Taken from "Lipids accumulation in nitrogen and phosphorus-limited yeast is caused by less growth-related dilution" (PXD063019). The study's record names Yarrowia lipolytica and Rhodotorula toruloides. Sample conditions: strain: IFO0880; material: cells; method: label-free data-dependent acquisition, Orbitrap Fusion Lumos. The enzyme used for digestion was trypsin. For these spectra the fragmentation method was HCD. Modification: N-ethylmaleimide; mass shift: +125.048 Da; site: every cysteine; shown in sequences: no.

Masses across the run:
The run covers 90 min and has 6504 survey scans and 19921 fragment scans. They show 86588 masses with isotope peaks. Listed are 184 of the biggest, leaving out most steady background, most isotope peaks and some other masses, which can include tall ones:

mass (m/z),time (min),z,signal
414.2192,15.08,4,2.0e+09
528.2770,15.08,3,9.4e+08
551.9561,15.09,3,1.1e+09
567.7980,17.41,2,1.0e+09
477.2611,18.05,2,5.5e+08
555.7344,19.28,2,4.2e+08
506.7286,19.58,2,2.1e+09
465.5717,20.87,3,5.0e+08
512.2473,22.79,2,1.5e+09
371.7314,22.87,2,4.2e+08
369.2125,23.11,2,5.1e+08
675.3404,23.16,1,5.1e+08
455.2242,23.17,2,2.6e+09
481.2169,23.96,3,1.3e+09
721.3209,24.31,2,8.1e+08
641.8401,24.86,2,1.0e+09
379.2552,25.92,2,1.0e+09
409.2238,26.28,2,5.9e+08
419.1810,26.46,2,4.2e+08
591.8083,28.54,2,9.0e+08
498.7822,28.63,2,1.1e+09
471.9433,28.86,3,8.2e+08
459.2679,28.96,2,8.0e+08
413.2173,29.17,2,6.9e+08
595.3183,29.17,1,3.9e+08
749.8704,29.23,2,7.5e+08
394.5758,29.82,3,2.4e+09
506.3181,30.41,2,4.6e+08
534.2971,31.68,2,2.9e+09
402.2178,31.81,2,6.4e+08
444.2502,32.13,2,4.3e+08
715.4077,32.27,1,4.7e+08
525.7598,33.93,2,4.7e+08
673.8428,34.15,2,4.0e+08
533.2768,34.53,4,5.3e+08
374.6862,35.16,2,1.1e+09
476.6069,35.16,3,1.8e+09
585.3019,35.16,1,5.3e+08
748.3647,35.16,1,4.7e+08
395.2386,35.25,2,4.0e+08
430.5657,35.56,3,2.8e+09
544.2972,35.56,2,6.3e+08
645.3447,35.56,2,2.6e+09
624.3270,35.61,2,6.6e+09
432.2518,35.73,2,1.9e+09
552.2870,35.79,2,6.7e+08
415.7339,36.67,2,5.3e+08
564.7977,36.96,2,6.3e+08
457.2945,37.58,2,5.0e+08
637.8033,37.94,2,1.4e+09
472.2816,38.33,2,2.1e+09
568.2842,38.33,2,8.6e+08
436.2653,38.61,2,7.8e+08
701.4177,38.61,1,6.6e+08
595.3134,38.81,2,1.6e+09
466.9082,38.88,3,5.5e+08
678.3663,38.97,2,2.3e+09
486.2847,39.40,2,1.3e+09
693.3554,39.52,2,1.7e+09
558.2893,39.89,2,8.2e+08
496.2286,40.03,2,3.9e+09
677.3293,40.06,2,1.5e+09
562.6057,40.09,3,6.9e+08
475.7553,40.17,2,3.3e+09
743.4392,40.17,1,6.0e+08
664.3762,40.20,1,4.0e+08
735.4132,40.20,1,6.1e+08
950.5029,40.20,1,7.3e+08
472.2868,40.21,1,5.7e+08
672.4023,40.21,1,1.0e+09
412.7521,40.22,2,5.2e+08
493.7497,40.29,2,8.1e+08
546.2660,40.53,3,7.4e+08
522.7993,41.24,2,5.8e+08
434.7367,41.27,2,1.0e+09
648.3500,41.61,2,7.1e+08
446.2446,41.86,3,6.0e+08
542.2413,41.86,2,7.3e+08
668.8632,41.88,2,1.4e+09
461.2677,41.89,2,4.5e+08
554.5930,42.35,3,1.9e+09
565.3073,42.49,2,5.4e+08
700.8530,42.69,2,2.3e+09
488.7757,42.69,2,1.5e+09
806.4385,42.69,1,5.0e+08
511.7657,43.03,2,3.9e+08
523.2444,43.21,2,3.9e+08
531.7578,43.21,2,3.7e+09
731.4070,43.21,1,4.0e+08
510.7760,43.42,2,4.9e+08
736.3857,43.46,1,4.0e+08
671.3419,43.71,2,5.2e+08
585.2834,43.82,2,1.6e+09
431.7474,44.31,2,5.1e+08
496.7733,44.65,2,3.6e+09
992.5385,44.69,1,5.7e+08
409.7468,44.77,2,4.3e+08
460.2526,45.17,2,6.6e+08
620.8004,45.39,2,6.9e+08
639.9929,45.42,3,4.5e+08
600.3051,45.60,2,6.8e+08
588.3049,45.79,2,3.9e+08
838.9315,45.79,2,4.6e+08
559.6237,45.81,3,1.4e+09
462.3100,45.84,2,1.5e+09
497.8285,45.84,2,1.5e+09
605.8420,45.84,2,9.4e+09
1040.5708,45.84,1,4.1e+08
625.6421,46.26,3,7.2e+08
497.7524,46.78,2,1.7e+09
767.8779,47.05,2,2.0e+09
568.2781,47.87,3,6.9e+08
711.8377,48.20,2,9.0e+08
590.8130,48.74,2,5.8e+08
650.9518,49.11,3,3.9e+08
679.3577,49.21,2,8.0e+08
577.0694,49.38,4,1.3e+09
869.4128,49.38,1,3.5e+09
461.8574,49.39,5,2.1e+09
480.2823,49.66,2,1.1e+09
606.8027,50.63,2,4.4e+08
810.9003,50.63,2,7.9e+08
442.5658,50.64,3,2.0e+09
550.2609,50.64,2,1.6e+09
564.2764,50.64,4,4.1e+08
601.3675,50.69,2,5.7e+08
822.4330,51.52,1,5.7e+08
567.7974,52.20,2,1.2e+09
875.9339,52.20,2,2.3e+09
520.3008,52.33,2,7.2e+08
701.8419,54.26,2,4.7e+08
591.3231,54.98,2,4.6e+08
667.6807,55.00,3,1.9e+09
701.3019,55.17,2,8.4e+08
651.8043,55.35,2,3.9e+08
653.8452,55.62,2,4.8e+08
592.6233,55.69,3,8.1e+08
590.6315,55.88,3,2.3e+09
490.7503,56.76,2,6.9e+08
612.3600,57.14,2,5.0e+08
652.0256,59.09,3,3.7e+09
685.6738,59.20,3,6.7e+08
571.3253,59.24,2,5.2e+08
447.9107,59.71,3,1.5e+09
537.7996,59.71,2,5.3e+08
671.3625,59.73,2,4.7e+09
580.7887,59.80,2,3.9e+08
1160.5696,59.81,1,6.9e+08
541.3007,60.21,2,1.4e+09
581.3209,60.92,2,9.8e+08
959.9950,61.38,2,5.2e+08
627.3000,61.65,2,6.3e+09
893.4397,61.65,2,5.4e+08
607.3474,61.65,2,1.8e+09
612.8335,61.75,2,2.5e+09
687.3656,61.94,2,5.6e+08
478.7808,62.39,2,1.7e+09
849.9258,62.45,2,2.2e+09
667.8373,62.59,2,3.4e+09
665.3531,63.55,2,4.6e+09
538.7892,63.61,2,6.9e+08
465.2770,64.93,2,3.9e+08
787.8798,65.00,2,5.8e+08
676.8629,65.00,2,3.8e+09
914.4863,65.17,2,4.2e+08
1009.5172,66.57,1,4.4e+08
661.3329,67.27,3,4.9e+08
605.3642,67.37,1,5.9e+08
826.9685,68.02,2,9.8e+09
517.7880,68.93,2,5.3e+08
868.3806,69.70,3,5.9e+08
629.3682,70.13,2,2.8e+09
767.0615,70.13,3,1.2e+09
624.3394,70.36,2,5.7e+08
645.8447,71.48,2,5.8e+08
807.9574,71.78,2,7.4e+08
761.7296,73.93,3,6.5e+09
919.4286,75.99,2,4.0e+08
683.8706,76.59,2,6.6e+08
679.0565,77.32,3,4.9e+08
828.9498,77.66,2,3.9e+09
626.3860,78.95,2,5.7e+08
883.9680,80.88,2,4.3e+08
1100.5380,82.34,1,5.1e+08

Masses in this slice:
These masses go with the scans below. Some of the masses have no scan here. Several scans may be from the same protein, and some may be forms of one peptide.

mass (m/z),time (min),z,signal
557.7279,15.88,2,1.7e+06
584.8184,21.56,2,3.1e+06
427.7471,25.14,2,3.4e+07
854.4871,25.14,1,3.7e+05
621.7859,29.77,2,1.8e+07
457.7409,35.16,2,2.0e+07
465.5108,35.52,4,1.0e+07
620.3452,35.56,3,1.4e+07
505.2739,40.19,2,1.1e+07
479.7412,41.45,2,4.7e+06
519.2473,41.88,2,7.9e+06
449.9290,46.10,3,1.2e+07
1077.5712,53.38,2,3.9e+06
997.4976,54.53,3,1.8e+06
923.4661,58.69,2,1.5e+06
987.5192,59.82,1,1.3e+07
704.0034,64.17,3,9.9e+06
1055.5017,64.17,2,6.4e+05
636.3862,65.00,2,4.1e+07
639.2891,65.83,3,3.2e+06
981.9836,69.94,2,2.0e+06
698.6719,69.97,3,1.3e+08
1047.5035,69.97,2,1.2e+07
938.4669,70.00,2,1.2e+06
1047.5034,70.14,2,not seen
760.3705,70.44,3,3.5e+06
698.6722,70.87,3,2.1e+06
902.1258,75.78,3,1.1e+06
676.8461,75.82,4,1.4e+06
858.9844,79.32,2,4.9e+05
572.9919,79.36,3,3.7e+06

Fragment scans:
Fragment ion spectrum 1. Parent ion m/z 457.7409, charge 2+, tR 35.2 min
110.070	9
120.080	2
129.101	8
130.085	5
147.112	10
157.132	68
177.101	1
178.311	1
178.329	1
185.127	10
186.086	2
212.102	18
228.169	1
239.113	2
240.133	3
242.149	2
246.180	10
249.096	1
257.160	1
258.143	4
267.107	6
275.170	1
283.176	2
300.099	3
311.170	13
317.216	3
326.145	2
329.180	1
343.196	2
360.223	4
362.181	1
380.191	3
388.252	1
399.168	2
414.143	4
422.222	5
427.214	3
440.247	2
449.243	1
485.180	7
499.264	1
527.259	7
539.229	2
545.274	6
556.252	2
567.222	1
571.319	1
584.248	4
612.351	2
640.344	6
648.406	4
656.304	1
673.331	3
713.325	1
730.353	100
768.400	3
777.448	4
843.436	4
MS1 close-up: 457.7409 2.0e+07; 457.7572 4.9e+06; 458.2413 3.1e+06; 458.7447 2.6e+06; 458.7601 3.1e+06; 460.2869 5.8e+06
Proposed peptide: AIGQCAVK [0.99]
From: AP complex subunit beta (RHTO0S_17e00188g, A0A061BE65)
Annotation: {"y6": 730.353, "a2": 157.132, "b2": 185.127, "y1": 147.112, "y2": 246.180, "y1-H2O": 129.101, "internal GQCA": 485.180, "y4": 545.274, "y1-NH3": 130.085, "y7++": 422.222, "y7": 843.436, "internal GQC": 414.143, "y5": 673.331, "internal CA": 300.099, "y3": 317.216, "internal GQ": 186.086, "internal CAV": 399.168, "b3": 242.149, "y5-NH3": 656.304, "y6-NH3": 713.325, "y2-H2O": 228.169}
Likely also present: HELFLQK, charge 2, m/z 457.76; its peaks: b2 267.107, y2 275.170, b3 380.191, y3 388.252, b4 527.259, b5 640.344, y5 648.406, b6 768.400, y6 777.448

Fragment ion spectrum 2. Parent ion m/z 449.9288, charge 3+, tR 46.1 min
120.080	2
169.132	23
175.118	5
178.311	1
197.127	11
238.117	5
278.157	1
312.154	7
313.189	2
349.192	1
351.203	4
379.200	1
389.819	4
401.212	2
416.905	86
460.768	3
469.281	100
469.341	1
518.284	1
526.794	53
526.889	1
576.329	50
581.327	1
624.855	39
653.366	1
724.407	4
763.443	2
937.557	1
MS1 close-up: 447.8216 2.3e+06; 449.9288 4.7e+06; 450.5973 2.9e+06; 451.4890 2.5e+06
Proposed peptide: VPVDPVALRPER [0.99]
From: EF-hand domain-containing protein (FGENESH: predicted gene_5.5, A0A0K3CA19)
Annotation: {"y8++": 469.281, "y11+++": 416.905, "y9++": 526.794, "y10++": 576.329, "y11++": 624.855, "a2": 169.132, "b2": 197.127, "internal PVD": 312.154, "y1": 175.118, "y6-NH3": 724.407, "y8-NH3++": 460.768, "y3": 401.212, "y9-NH3++": 518.284, "y5-NH3": 653.366, "y8": 937.557}

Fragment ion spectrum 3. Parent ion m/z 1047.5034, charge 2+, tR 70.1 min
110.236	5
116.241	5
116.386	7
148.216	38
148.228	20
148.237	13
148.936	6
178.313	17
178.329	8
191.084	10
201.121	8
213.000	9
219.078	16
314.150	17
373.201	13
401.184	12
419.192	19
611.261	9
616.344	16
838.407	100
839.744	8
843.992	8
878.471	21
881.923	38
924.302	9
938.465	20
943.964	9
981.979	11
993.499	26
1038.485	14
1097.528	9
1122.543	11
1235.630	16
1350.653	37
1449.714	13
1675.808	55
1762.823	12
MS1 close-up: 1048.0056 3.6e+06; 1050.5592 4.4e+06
Proposed peptide: MSISPEVDLEDYVSRPEK [0.99]
From: 26S proteasome regulatory subunit 6B homolog (Rt10032_c09g3752, A0A511KIK3)
Annotation: {"y14++": 838.407, "y14": 1675.808, "y15++": 881.923, "y11": 1350.653, "y8": 993.499, "y7": 878.471, "y16++": 938.465, "b4": 419.192, "b3-H2O": 314.150, "b2": 219.078, "y10": 1235.630, "y5": 616.344, "parent-H2O++": 1038.485, "y3": 373.201, "y12": 1449.714, "b4-H2O": 401.184, "y15": 1762.823, "y9": 1122.543, "y17++": 981.979, "a2": 191.084, "internal SI": 201.121}

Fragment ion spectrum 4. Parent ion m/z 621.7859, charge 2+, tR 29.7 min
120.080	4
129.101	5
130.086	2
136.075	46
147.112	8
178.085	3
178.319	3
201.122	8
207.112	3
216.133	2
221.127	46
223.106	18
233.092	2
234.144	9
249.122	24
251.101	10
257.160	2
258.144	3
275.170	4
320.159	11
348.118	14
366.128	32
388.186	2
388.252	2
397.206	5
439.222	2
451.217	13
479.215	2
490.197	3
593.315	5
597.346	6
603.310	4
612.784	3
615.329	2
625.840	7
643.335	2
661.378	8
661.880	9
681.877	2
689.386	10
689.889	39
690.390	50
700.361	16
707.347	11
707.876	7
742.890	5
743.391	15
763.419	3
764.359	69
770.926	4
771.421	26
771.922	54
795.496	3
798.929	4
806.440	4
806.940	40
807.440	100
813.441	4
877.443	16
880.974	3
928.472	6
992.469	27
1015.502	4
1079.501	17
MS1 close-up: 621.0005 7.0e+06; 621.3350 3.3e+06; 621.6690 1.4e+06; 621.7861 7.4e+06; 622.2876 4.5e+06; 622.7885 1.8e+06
Proposed peptide: YSDIGGM[+15.9949]DIQK [0.99]
From: 26S proteasome regulatory subunit 6B homolog (Rt10032_c09g3752, A0A511KIK3)
Annotation: {"y7": 764.359, "immonium Y": 136.075, "b3": 366.128, "y9": 992.469, "a2": 223.106, "y10": 1079.501, "y7-CH4SO": 700.361, "y8": 877.443, "b3-H2O": 348.118, "a4": 451.217, "y6": 707.347, "b2": 251.101, "y1": 147.112, "y9-CH4SO": 928.472, "y1-H2O": 129.101, "y8-CH4SO": 813.441, "y2": 275.170, "y10-CH4SO": 1015.502, "y2-NH3": 258.144, "parent-H2O++": 612.784, "y1-NH3": 130.086, "b4": 479.215, "b2-H2O": 233.092, "y3": 388.252, "y2-H2O": 257.160, "y8++": 439.222, "y6-CH4SO": 643.335}

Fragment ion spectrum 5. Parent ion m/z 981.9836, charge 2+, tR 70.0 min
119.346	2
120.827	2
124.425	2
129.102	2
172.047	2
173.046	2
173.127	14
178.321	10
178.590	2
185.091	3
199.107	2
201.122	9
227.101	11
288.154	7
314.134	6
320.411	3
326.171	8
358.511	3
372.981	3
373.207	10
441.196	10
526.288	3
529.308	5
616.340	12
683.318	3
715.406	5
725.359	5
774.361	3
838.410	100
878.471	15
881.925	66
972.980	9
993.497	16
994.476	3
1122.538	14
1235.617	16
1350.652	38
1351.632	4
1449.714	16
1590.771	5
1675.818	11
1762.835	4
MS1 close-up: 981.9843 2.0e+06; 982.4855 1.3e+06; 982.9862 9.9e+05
Relative to scan 3, this peptide measures about 131.04 Da lighter. The peaks in common include scan 3's y9, y10, y11, y12, y14, y14++, y15 and y15++. Moved by the same mass: that scan's b4 to 288.154 (b3 here).
Proposed peptide: SISPEVDLEDYVSRPEK [0.99]
From: 26S proteasome regulatory subunit 6B homolog (Rt10032_c09g3752, A0A511KIK3)
Annotation: {"y14++": 838.410, "y15++": 881.925, "y11": 1350.652, "y10": 1235.617, "y12": 1449.714, "y8": 993.497, "y7": 878.471, "y9": 1122.538, "a2": 173.127, "y5": 616.340, "internal PE": 227.101, "y14": 1675.818, "internal PEVD": 441.196, "y3": 373.207, "b2": 201.122, "parent-H2O++": 972.980, "internal PEV": 326.171, "b3": 288.154, "internal SPE": 314.134, "y12++": 725.359, "y6": 715.406, "b14": 1590.771, "y4": 529.308, "y15": 1762.835, "internal SP": 185.091, "internal PEVDLE": 683.318, "internal PE-CO": 199.107, "y1-H2O": 129.102}

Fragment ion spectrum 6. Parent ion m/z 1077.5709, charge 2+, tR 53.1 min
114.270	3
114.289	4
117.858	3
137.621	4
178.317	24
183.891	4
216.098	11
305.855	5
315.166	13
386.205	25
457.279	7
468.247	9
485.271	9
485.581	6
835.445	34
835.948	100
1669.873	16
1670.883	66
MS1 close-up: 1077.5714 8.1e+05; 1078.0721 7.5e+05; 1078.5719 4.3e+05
Proposed peptide: TNVAVPPVQPNSSQSISTVTK [0.60]
From: RNA helicase (FGENESH: predicted gene_2.433, A0A0K3C944), if the peptide is right
Annotation: {"y16++": 835.445, "b4": 386.205, "y16": 1669.873, "b3": 315.166, "b2": 216.098, "b5-NH3": 468.247, "b5": 485.271, "a5": 457.279}

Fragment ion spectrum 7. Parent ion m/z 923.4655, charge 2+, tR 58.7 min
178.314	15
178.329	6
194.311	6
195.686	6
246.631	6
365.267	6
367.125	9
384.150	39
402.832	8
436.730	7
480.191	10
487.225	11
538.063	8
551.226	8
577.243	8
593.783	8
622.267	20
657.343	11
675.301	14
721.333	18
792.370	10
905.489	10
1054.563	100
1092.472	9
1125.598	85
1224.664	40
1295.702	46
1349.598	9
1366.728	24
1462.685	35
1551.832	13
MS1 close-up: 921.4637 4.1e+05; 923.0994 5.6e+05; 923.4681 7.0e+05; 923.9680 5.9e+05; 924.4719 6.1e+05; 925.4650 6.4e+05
Proposed peptide: M[+15.9949]FGGAAAVAPAAQAGAELRA [0.90]
From: Large ribosomal subunit protein bL27m (FGENESH: predicted gene_1.686, A0A0K3C8M2)
Annotation: {"y11": 1054.563, "y12": 1125.598, "y14": 1295.702, "y13": 1224.664, "y15": 1366.728, "b7": 622.267, "b8": 721.333, "y18": 1551.832, "b5": 480.191, "b9": 792.370, "b6": 551.226}

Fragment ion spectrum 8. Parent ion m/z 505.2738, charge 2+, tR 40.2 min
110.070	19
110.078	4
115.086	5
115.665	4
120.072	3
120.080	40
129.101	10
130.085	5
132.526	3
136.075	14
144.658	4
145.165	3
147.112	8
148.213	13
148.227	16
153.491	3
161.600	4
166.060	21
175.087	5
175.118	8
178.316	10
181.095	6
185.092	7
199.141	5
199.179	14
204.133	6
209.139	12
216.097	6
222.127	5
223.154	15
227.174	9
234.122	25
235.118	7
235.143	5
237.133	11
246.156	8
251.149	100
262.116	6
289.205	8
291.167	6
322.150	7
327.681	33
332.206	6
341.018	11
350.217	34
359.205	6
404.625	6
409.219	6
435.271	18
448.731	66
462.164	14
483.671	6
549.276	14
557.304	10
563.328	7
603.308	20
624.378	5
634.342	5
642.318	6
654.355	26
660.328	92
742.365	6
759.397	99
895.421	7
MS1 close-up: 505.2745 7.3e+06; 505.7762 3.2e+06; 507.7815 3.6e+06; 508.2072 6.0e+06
Proposed peptide: LHVGPTNSGK [0.99]
From: RNA helicase (FGENESH: predicted gene_2.433, A0A0K3C944)
Annotation: {"b2": 251.149, "y8": 759.397, "y7": 660.328, "y9++": 448.731, "b3": 350.217, "y6": 603.308, "immonium H": 110.070, "a2": 223.154, "internal HV-CO": 209.139, "internal HV": 237.133, "y1-H2O": 129.101, "y1": 147.112, "y7-H2O": 642.318, "y3": 291.167, "y2": 204.133, "b3-H2O": 332.206, "internal TN": 216.097, "y8-NH3": 742.365, "y1-NH3": 130.085}

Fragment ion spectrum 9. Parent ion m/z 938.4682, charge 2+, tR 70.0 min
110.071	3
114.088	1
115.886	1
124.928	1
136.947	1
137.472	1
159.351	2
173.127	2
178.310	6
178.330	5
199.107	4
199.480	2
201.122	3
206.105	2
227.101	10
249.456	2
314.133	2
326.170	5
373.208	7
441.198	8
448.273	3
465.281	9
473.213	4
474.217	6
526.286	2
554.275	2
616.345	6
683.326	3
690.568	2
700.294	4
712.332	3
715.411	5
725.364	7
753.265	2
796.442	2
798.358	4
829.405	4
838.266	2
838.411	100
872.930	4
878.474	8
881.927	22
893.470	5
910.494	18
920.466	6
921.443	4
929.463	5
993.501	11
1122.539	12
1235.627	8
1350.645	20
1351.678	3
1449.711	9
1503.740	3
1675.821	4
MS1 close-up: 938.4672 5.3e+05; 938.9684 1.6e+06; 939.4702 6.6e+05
Against scan 5, the neutral mass is about 87.03 Da lighter. Recurring here: that scan's y9, y10, y11, y12, y12++, y14, y14++ and y15++. Moved by the same mass: that scan's b3 to 201.122 (b2 here), b14 to 1503.740 (b13 here).
Proposed peptide: ISPEVDLEDYVSRPEK [0.99]
From: 26S proteasome regulatory subunit 6B homolog (Rt10032_c09g3752, A0A511KIK3)
Annotation: {"y14++": 838.411, "y15++": 881.927, "y11": 1350.645, "y9": 1122.539, "y8": 993.501, "internal PE": 227.101, "y12": 1449.711, "y10": 1235.627, "y7": 878.474, "internal PEVD": 441.198, "y12++": 725.364, "y3": 373.208, "y5": 616.345, "parent-H2O++": 929.463, "y6": 715.411, "internal PEV": 326.170, "y14": 1675.821, "y14-H2O++": 829.405, "internal PE-CO": 199.107, "y15-H2O++": 872.930, "b13": 1503.740, "internal PEVDLE": 683.326, "b2": 201.122, "b5": 526.286, "internal SPE": 314.133, "a2": 173.127}

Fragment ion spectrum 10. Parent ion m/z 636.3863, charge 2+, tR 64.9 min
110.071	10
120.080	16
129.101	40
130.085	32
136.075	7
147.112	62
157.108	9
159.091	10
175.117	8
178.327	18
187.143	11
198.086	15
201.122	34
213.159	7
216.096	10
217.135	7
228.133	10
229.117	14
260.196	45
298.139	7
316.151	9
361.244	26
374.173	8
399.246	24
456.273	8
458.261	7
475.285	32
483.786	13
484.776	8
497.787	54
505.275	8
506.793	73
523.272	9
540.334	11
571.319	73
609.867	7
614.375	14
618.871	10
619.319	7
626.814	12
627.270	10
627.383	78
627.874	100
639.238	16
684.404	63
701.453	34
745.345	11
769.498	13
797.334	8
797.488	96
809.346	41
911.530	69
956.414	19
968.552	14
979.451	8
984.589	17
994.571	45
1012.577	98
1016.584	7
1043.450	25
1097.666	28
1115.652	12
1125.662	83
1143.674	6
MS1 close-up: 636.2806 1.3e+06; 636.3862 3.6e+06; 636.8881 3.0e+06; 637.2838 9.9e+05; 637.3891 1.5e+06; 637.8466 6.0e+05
Proposed peptide: RVSLDLINTLK [0.99]
From: RNA helicase (FGENESH: predicted gene_2.433, A0A0K3C944)
Annotation: {"parent-NH3++": 627.874, "b9": 1012.577, "b7": 797.488, "b10": 1125.662, "parent-H2O++": 627.383, "b9++": 506.793, "b5": 571.319, "b8": 911.530, "b6": 684.404, "y1": 147.112, "b9-H2O++": 497.787, "y2": 260.196, "b9-H2O": 994.571, "y1-H2O": 129.101, "internal SL": 201.122, "y6": 701.453, "y4": 475.285, "y1-NH3": 130.085, "y10-H2O": 1097.666, "y3": 361.244, "b7++": 399.246, "a9": 984.589, "internal NT-H2O": 198.086, "y10": 1115.652, "internal IN": 228.133, "internal NT": 216.096, "b8++": 456.273, "y4-NH3": 458.261}
Likely also present: DLSFGIDM[+15.9949]DSR, charge 2, m/z 636.28; its peaks: y1 175.117, b2 229.117, b3 316.151, y5 639.238, y7 809.346, y8 956.414, y9 1043.450

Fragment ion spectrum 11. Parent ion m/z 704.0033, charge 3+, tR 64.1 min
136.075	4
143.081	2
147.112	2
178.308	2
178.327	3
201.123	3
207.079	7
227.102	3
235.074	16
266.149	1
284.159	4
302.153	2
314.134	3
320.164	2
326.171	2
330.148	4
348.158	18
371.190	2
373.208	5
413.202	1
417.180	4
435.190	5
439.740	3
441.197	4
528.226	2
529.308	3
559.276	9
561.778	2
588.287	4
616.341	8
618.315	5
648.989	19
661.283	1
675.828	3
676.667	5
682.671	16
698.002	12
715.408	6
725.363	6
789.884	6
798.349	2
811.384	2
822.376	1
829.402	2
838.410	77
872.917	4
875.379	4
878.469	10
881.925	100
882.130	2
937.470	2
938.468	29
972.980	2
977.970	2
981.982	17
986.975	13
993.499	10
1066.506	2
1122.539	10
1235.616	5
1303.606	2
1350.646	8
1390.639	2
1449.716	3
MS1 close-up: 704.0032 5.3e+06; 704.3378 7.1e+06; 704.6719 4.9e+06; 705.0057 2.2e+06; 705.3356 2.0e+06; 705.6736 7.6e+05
Compared with scan 3, the neutral mass is about 16.00 Da heavier. Shared peaks include that scan's y9, y10, y11, y12, y14++, y15++, y16++ and y17++. Shifted by that mass: scan 3's b2 to 235.074, b4 to 435.190.
Proposed peptide: M[+15.9949]SISPEVDLEDYVSRPEK [0.99]
From: 26S proteasome regulatory subunit 6B homolog (Rt10032_c09g3752, A0A511KIK3)
Annotation: {"y15++": 881.925, "y14++": 838.410, "y16++": 938.468, "b3": 348.158, "y17++": 981.982, "parent-CH4SO+++": 682.671, "b2": 235.074, "parent-H2O+++": 698.002, "y8": 993.499, "y9": 1122.539, "y7": 878.469, "y5": 616.341, "y11": 1350.646, "a2": 207.079, "y13++": 789.884, "y6": 715.408, "y12++": 725.363, "y3": 373.208, "b4": 435.190, "y10++": 618.315, "y10": 1235.616, "y15+++": 588.287, "b4-H2O": 417.180, "b3-H2O": 330.148, "y15-H2O++": 872.917, "internal PEVD": 441.197, "immonium Y": 136.075, "b3-CH4SO": 284.159, "b8": 875.379, "internal PE": 227.102, "y11++": 675.828, "y12": 1449.716, "internal SPE": 314.134, "y7++": 439.740, "internal SI": 201.123, "y4": 529.308, "internal PEV": 326.171, "b4-CH4SO": 371.190, "y14-H2O++": 829.402, "y17-H2O++": 972.980, "a3": 320.164, "y1": 147.112, "y9++": 561.778, "b8-CH4SO": 811.384, "b6": 661.283, "internal SPEV": 413.202}

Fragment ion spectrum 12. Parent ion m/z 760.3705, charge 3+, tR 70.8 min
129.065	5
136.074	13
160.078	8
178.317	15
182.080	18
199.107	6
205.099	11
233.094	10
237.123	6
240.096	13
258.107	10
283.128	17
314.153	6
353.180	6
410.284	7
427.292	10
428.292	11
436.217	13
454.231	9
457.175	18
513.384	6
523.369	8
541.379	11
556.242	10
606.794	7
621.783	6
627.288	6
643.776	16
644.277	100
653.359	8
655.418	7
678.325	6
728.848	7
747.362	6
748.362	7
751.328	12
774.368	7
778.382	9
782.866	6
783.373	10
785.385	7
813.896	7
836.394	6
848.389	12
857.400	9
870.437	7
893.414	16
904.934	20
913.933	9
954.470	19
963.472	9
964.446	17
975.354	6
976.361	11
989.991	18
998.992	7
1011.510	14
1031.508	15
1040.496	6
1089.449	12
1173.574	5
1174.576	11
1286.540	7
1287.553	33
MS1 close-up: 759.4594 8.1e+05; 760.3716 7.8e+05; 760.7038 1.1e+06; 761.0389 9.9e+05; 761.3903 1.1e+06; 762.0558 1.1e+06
Proposed peptide: EQLTLEPYERDHAMLVATY [0.90]
From: rRNA 2'-O-methyltransferase fibrillarin (Rt10032_c24g6686, A0A511KQN1)
Annotation: {"b15-H2O++": 904.934, "b16-H2O++": 954.470, "y1": 182.080, "b17-H2O++": 989.991, "y2": 283.128, "y17++": 1011.510, "immonium Y": 136.074, "b2-H2O": 240.096, "b14-H2O++": 848.389, "b2": 258.107, "y13++": 783.373, "b15++": 913.933, "b4-H2O": 454.231, "b14++": 857.400, "b16++": 963.472, "b17++": 998.992, "y13-H2O++": 774.368, "b3-H2O": 353.180, "b13-H2O++": 782.866}

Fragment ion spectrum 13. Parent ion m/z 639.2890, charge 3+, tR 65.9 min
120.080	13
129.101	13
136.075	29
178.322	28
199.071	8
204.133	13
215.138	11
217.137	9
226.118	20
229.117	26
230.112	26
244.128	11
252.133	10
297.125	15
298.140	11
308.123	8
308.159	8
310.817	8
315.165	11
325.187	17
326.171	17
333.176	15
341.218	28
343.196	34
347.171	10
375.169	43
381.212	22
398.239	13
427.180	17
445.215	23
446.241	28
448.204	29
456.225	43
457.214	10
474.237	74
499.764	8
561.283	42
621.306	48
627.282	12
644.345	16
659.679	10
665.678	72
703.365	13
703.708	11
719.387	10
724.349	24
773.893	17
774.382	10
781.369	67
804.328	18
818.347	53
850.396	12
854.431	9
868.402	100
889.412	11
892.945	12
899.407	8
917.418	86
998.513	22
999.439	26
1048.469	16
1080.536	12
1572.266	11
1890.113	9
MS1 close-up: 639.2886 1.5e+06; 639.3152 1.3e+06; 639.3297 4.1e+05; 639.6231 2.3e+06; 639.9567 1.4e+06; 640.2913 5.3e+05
Proposed peptide: LMSHFSDVMSGYIDEGK [0.99]
From: FACT complex subunit (RHTO0S_18e02564g, A0A061BF29)
Annotation: {"y8": 868.402, "b8": 917.418, "y7": 781.369, "b7": 818.347, "internal VMSG": 375.169, "y5": 561.283, "y4": 448.204, "immonium Y": 136.075, "y9": 999.439, "y6": 724.349, "b9": 1048.469, "y3": 333.176, "immonium F": 120.080, "y2": 204.133, "y1-H2O": 129.101, "y8-H2O": 850.396, "y3-H2O": 315.165, "a2": 217.137, "b8-H2O": 899.407, "internal SGY": 308.123}

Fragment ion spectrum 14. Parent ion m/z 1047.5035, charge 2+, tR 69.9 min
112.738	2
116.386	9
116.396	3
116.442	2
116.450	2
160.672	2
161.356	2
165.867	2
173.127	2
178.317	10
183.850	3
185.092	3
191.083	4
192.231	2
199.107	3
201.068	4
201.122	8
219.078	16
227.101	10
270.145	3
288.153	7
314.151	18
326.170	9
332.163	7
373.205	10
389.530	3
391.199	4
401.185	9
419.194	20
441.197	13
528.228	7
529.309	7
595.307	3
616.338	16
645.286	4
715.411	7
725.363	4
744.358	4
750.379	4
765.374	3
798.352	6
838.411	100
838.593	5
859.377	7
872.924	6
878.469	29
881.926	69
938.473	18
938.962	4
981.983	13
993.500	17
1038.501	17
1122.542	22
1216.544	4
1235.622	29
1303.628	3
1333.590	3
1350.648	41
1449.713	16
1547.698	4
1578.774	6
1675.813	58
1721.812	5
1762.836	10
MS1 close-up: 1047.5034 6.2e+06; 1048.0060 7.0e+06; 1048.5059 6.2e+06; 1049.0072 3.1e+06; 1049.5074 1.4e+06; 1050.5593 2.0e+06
The same precursor as scan 3 and at about the same time. Shared peaks include scan 3's y11, y12, y14, y14++, y15, y15++, y16++ and y17++.
Proposed peptide: MSISPEVDLEDYVSRPEK [0.99]
From: 26S proteasome regulatory subunit 6B homolog (Rt10032_c09g3752, A0A511KIK3)
Annotation: {"y14++": 838.411, "y15++": 881.926, "y14": 1675.813, "y11": 1350.648, "y7": 878.469, "y10": 1235.622, "y9": 1122.542, "b4": 419.194, "b3-H2O": 314.151, "y16++": 938.473, "y8": 993.500, "parent-H2O++": 1038.501, "b2": 219.078, "y5": 616.338, "y12": 1449.713, "internal PEVD": 441.197, "y17++": 981.983, "y15": 1762.836, "y3": 373.205, "internal PE": 227.101, "internal PEV": 326.170, "b4-H2O": 401.185, "internal SI": 201.122, "b3": 332.163, "internal SIS": 288.153, "b8": 859.377, "y4": 529.309, "y6": 715.411, "y13": 1578.774, "y15-H2O++": 872.924, "b15": 1721.812, "y12++": 725.363, "b7": 744.358, "a2": 191.083, "b14-H2O": 1547.698, "a4": 391.199, "b2-H2O": 201.068, "b11": 1216.544, "b6": 645.286, "internal SP": 185.092, "internal SIS-H2O": 270.145, "internal PE-CO": 199.107, "internal SI-CO": 173.127}

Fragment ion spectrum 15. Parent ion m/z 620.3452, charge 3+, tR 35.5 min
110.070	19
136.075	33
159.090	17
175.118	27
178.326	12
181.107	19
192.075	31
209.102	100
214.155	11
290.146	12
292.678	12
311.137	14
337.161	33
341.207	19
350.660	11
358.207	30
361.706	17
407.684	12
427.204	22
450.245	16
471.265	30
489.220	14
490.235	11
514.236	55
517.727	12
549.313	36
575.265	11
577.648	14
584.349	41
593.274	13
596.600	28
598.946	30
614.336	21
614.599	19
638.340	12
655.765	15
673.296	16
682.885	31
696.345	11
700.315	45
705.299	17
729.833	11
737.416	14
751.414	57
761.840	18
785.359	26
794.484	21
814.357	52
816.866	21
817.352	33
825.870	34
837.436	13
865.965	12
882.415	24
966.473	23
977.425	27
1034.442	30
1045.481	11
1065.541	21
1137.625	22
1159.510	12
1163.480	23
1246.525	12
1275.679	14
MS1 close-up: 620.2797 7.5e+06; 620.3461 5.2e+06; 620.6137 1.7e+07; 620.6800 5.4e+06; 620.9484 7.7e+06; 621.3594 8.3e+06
Proposed peptide: RTNVIPIVEDARHPNK [0.99]
From: rRNA 2'-O-methyltransferase fibrillarin (Rt10032_c24g6686, A0A511KQN1)
Annotation: {"b13++": 751.414, "b5": 584.349, "b12++": 682.885, "b4": 471.265, "y3": 358.207, "y8": 966.473, "b10": 1137.625, "parent-H2O+++": 614.336, "b7": 794.484, "y9": 1065.541, "immonium H": 110.070, "b6++": 341.207, "y6++": 361.706, "y11": 1275.679, "y7": 837.436, "b5++": 292.678, "y11++": 638.340}
Likely also present: AHQLVM[+15.9949]EGYNWSHDR, charge 3, m/z 620.28; its peaks: y1 175.118, b2 209.102, y2 290.146, b3 337.161, y3 427.204, b4 450.245, y4 514.236, b5 549.313, b6 696.345, y5 700.315, y6 814.357, b8 882.415, y7 977.425, y8 1034.442, b9 1045.481, b10 1159.510, y9 1163.480

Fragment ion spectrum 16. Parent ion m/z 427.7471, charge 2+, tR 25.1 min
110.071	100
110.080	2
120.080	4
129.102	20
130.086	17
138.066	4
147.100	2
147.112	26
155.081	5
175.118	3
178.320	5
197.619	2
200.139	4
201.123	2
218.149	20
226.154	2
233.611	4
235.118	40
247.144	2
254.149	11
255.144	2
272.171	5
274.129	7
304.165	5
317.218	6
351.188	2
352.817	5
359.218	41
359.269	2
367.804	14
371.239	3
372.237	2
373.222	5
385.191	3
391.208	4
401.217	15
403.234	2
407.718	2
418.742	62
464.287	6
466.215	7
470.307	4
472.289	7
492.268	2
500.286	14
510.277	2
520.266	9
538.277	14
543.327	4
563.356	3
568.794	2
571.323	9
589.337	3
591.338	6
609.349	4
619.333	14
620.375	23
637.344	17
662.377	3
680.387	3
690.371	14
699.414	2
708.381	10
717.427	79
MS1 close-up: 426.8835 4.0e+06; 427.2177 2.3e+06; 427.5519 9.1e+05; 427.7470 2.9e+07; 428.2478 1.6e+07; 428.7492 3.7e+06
Proposed peptide: HPGVFVAK [0.99]
From: rRNA 2'-O-methyltransferase fibrillarin (Rt10032_c24g6686, A0A511KQN1)
Annotation: {"immonium H": 110.071, "y7": 717.427, "parent-H2O++": 418.742, "y7++": 359.218, "b2": 235.118, "y1": 147.112, "y6": 620.375, "y1-H2O": 129.102, "y2": 218.149, "y1-NH3": 130.086, "b6": 637.344, "internal PGVF": 401.217, "b7-H2O": 690.371, "b6-H2O": 619.333, "b5": 538.277, "internal PGVFV": 500.286, "internal PGV": 254.149, "b7": 708.381, "b5-H2O": 520.266, "internal PGVFVA": 571.323, "b3-H2O": 274.129, "y3": 317.218, "y4": 464.287, "internal PG": 155.081, "internal GVF": 304.165, "a6": 609.349, "y2-H2O": 200.139, "immonium F": 120.080, "b4": 391.208, "a7": 680.387, "y5": 563.356, "internal GVFV": 403.234, "internal VF": 247.144, "y2-NH3": 201.123}

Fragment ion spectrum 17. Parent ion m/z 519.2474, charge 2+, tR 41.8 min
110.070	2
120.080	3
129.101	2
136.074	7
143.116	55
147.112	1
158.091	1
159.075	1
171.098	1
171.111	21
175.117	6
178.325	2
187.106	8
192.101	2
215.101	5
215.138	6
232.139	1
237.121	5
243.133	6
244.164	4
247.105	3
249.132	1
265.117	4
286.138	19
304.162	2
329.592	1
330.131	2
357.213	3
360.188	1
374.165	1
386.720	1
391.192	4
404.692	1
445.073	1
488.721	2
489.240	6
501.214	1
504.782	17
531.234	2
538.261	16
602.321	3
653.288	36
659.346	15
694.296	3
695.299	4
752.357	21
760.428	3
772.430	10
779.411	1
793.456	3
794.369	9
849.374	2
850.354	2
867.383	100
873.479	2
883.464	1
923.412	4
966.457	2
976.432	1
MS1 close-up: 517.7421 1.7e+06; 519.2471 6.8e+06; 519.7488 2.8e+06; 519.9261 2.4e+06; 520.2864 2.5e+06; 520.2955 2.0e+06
Proposed peptide: AVDVDFSER [0.99]
From: EF-hand domain-containing protein (FGENESH: predicted gene_5.5, A0A0K3CA19)
Annotation: {"y7": 867.383, "a2": 143.116, "y5": 653.288, "y6": 752.357, "b2": 171.111, "b3": 286.138, "y4": 538.261, "internal VD-CO": 187.106, "y1": 175.117, "internal VD": 215.101, "y3": 391.192, "immonium F": 120.080, "y7-H2O": 849.374, "y8": 966.457, "y2": 304.162, "internal DVD": 330.131, "y7-NH3": 850.354, "y1-NH3": 158.091, "y3-NH3": 374.165}

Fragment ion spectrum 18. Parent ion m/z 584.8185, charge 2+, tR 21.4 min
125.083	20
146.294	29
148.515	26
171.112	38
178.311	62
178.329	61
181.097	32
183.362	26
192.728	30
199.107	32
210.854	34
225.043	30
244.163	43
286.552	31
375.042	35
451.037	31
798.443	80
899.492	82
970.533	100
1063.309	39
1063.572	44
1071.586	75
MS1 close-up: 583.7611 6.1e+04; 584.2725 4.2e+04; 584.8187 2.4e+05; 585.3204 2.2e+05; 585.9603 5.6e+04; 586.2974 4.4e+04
Proposed peptide: PTATGGAAQVAPK [0.90]
From: ABC transporter (AAT19DRAFT_8693, A0A2T0AHY5)
Annotation: {"y11": 970.533, "y10": 899.492, "y9": 798.443, "y12": 1071.586, "y2": 244.163, "a2": 171.112, "b2": 199.107, "b2-H2O": 181.097}

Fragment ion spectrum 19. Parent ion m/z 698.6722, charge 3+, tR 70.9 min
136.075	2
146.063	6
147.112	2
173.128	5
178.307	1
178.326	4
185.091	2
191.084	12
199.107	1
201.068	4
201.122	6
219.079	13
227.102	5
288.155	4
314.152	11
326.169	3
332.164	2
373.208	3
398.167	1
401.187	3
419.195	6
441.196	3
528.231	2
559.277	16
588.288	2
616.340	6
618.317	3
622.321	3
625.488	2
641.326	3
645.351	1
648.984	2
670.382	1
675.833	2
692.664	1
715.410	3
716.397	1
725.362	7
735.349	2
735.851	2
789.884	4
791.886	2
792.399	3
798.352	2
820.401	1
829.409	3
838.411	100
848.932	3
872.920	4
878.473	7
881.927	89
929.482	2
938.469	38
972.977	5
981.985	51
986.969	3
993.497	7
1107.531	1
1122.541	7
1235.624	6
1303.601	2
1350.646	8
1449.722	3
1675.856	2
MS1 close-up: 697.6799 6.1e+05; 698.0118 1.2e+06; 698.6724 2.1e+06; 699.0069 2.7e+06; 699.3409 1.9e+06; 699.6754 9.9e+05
Same neutral mass as scan 14, at another charge. Recurring here: scan 14's y10, y11, y12, y12++, y14++, y15++, y16++ and y17++.
Proposed peptide: MSISPEVDLEDYVSRPEK [0.99]
From: 26S proteasome regulatory subunit 6B homolog (Rt10032_c09g3752, A0A511KIK3)
Annotation: {"y14++": 838.411, "y15++": 881.927, "y17++": 981.985, "y16++": 938.469, "b2": 219.079, "a2": 191.084, "b3-H2O": 314.152, "y11": 1350.646, "y9": 1122.541, "y12++": 725.362, "y8": 993.497, "y7": 878.473, "y5": 616.340, "b4": 419.195, "internal SI": 201.122, "y10": 1235.624, "internal SI-CO": 173.128, "internal PE": 227.102, "y17-H2O++": 972.977, "y13++": 789.884, "b2-H2O": 201.068, "y15-H2O++": 872.920, "internal SIS": 288.155, "y3": 373.208, "internal PEVD": 441.196, "y12": 1449.722, "y14-H2O++": 829.409, "y6": 715.410, "internal PEV": 326.169, "y10++": 618.317, "b4-H2O": 401.187, "b3": 332.164, "y15+++": 588.288, "y11++": 675.833, "y1": 147.112, "immonium Y": 136.075, "internal SP": 185.091, "internal PE-CO": 199.107, "parent-H2O+++": 692.664}

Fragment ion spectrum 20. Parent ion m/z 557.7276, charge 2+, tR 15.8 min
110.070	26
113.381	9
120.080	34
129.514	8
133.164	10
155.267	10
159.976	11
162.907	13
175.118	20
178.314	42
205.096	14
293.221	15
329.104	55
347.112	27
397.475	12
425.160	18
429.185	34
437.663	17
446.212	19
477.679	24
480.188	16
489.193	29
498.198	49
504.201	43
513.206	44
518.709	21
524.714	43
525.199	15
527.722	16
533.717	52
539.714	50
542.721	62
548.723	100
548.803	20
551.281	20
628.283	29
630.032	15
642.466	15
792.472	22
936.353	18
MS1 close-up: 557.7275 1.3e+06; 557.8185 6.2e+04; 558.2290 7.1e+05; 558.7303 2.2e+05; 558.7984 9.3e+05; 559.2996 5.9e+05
Proposed peptide: unassigned

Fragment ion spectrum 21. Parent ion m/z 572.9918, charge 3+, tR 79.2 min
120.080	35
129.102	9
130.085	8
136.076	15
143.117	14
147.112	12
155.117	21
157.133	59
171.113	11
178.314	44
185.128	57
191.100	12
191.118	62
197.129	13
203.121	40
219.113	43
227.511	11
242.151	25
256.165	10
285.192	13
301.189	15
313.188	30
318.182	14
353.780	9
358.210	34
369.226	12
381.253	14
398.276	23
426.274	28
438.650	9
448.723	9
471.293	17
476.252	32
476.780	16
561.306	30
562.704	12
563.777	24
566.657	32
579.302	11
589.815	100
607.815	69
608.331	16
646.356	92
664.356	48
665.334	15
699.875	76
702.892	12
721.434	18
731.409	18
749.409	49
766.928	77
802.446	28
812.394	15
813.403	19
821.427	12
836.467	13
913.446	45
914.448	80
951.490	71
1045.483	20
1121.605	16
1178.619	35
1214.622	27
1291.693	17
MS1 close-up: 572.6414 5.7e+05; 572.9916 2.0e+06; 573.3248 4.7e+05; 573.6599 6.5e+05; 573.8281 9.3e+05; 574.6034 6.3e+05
Proposed peptide: LAAGILGGLDDIHIGPGK [0.99]
From: rRNA 2'-O-methyltransferase fibrillarin (Rt10032_c24g6686, A0A511KQN1)
Annotation: {"y12++": 589.815, "y13++": 646.356, "y16++": 766.928, "y9": 951.490, "a2": 157.133, "b2": 185.128, "y12": 1178.619, "y4": 358.210, "y9++": 476.252, "y11++": 561.306, "b4": 313.188, "b5": 426.274, "y17++": 802.446, "internal AGI": 242.151, "a5": 398.276, "y7": 721.434, "y15++": 731.409, "y13": 1291.693, "y5": 471.293, "y11": 1121.605, "y3": 301.189, "internal GI-CO": 143.117, "a4": 285.192, "y8": 836.467, "y14++": 702.892, "y1": 147.112, "internal GI": 171.113, "b3": 256.165, "y1-H2O": 129.102, "y1-NH3": 130.085}

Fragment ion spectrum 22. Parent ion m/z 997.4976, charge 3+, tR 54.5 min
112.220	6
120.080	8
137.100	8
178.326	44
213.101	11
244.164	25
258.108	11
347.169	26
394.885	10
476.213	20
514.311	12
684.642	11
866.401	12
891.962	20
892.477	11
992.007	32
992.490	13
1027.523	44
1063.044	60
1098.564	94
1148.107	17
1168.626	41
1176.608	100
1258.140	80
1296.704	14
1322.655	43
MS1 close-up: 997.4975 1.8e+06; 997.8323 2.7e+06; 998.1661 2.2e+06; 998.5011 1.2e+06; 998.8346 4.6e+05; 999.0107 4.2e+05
Proposed peptide: FAQEYGVAAAAEASNDVKPTATGGAAQVAPK [0.90]
From: ABC transporter (AAT19DRAFT_8693, A0A2T0AHY5)
Annotation: {"y26++": 1176.608, "y24++": 1098.564, "y27++": 1258.140, "y23++": 1063.044, "y22++": 1027.523, "y28++": 1322.655, "y13": 1168.626, "y21++": 992.007, "b3": 347.169, "y2": 244.164, "y19++": 891.962, "b4": 476.213, "y25++": 1148.107, "b8": 866.401, "internal QE": 258.108, "immonium F": 120.080}

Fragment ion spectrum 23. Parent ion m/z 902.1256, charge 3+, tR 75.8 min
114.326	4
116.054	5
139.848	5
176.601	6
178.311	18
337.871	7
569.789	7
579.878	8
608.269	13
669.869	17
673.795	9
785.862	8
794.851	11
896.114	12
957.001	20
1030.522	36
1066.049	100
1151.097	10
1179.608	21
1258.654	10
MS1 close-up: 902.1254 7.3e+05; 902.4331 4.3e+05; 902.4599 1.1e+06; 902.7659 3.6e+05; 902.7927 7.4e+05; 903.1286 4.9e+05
Proposed peptide: STGTGGIAFNTDTIAHIRPLTFEER [0.90]
From: RNA helicase (FGENESH: predicted gene_2.433, A0A0K3C944)
Annotation: {"y18++": 1066.049, "y17++": 1030.522, "y21++": 1179.608, "y16++": 957.001, "parent-H2O+++": 896.114, "y23++": 1258.654, "y20++": 1151.097}

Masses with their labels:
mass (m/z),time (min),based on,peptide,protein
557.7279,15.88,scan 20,unknown,-
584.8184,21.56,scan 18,PTATGGAAQVAPK,ABC transporter (A0A2T0AHY5)
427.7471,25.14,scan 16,HPGVFVAK,rRNA 2'-O-methyltransferase fibrillarin (A0A511KQN1)
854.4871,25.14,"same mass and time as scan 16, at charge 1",HPGVFVAK,rRNA 2'-O-methyltransferase fibrillarin (A0A511KQN1)
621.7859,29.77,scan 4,YSDIGGM[+15.9949]DIQK,26S proteasome regulatory subunit 6B homolog (A0A511KIK3)
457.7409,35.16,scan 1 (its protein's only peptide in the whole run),AIGQCAVK,AP complex subunit beta (A0A061BE65) (rests on one peptide)
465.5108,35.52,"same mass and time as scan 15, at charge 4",RTNVIPIVEDARHPNK,rRNA 2'-O-methyltransferase fibrillarin (A0A511KQN1)
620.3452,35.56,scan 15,RTNVIPIVEDARHPNK,rRNA 2'-O-methyltransferase fibrillarin (A0A511KQN1)
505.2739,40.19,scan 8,LHVGPTNSGK,RNA helicase (A0A0K3C944)
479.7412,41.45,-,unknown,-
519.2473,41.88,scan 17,AVDVDFSER,EF-hand domain-containing protein (A0A0K3CA19)
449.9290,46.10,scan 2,VPVDPVALRPER,EF-hand domain-containing protein (A0A0K3CA19)
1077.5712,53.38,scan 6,TNVAVPPVQPNSSQSISTVTK (uncertain),"RNA helicase (A0A0K3C944), if the peptide is right"
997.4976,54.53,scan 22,FAQEYGVAAAAEASNDVKPTATGGAAQVAPK,ABC transporter (A0A2T0AHY5)
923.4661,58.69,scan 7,M[+15.9949]FGGAAAVAPAAQAGAELRA,Large ribosomal subunit protein bL27m (A0A0K3C8M2)
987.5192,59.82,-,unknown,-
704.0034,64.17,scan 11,M[+15.9949]SISPEVDLEDYVSRPEK,26S proteasome regulatory subunit 6B homolog (A0A511KIK3)
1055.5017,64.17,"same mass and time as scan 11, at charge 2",M[+15.9949]SISPEVDLEDYVSRPEK,26S proteasome regulatory subunit 6B homolog (A0A511KIK3)
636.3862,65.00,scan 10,RVSLDLINTLK,RNA helicase (A0A0K3C944)
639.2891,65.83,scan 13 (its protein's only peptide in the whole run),LMSHFSDVMSGYIDEGK,FACT complex subunit (A0A061BF29) (rests on one peptide)
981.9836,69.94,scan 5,SISPEVDLEDYVSRPEK,26S proteasome regulatory subunit 6B homolog (A0A511KIK3)
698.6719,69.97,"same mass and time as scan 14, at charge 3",MSISPEVDLEDYVSRPEK,26S proteasome regulatory subunit 6B homolog (A0A511KIK3)
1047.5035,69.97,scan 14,MSISPEVDLEDYVSRPEK,26S proteasome regulatory subunit 6B homolog (A0A511KIK3)
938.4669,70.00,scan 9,ISPEVDLEDYVSRPEK,26S proteasome regulatory subunit 6B homolog (A0A511KIK3)
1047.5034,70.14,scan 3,MSISPEVDLEDYVSRPEK,26S proteasome regulatory subunit 6B homolog (A0A511KIK3)
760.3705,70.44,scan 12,EQLTLEPYERDHAMLVATY,rRNA 2'-O-methyltransferase fibrillarin (A0A511KQN1)
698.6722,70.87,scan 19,MSISPEVDLEDYVSRPEK,26S proteasome regulatory subunit 6B homolog (A0A511KIK3)
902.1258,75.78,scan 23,STGTGGIAFNTDTIAHIRPLTFEER,RNA helicase (A0A0K3C944)
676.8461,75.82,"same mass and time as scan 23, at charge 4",STGTGGIAFNTDTIAHIRPLTFEER,RNA helicase (A0A0K3C944)
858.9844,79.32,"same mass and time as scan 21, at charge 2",LAAGILGGLDDIHIGPGK,rRNA 2'-O-methyltransferase fibrillarin (A0A511KQN1)
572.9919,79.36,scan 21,LAAGILGGLDDIHIGPGK,rRNA 2'-O-methyltransferase fibrillarin (A0A511KQN1)

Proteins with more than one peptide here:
- Scans 2 and 17: 2 peptides of EF-hand domain-containing protein (FGENESH: predicted gene_5.5, A0A0K3CA19). These scans cover residues 91-102 and 193-201 of its 756 residues.
- Scans 3, 4, 5, 9, 11, 14 and 19: 4 peptides of 26S proteasome regulatory subunit 6B homolog (Rt10032_c09g3752, A0A511KIK3). These scans cover residues 159-169 and 347-364 of its 413 residues.
- Scans 8, 10 and 23: 3 peptides of RNA helicase (FGENESH: predicted gene_2.433, A0A0K3C944). These scans cover residues 41-51, 266-275 and 636-660 of its 817 residues. Scan 6 may belong here too.
- Scans 12, 15, 16 and 21: 4 peptides of rRNA 2'-O-methyltransferase fibrillarin (Rt10032_c24g6686, A0A511KQN1). These scans cover residues 108-115, 166-183, 229-244 and 317-335 of its 342 residues.
- Scans 18 and 22: 2 peptides of ABC transporter (AAT19DRAFT_8693, A0A2T0AHY5). These scans cover residues 792-822 of its 1441 residues.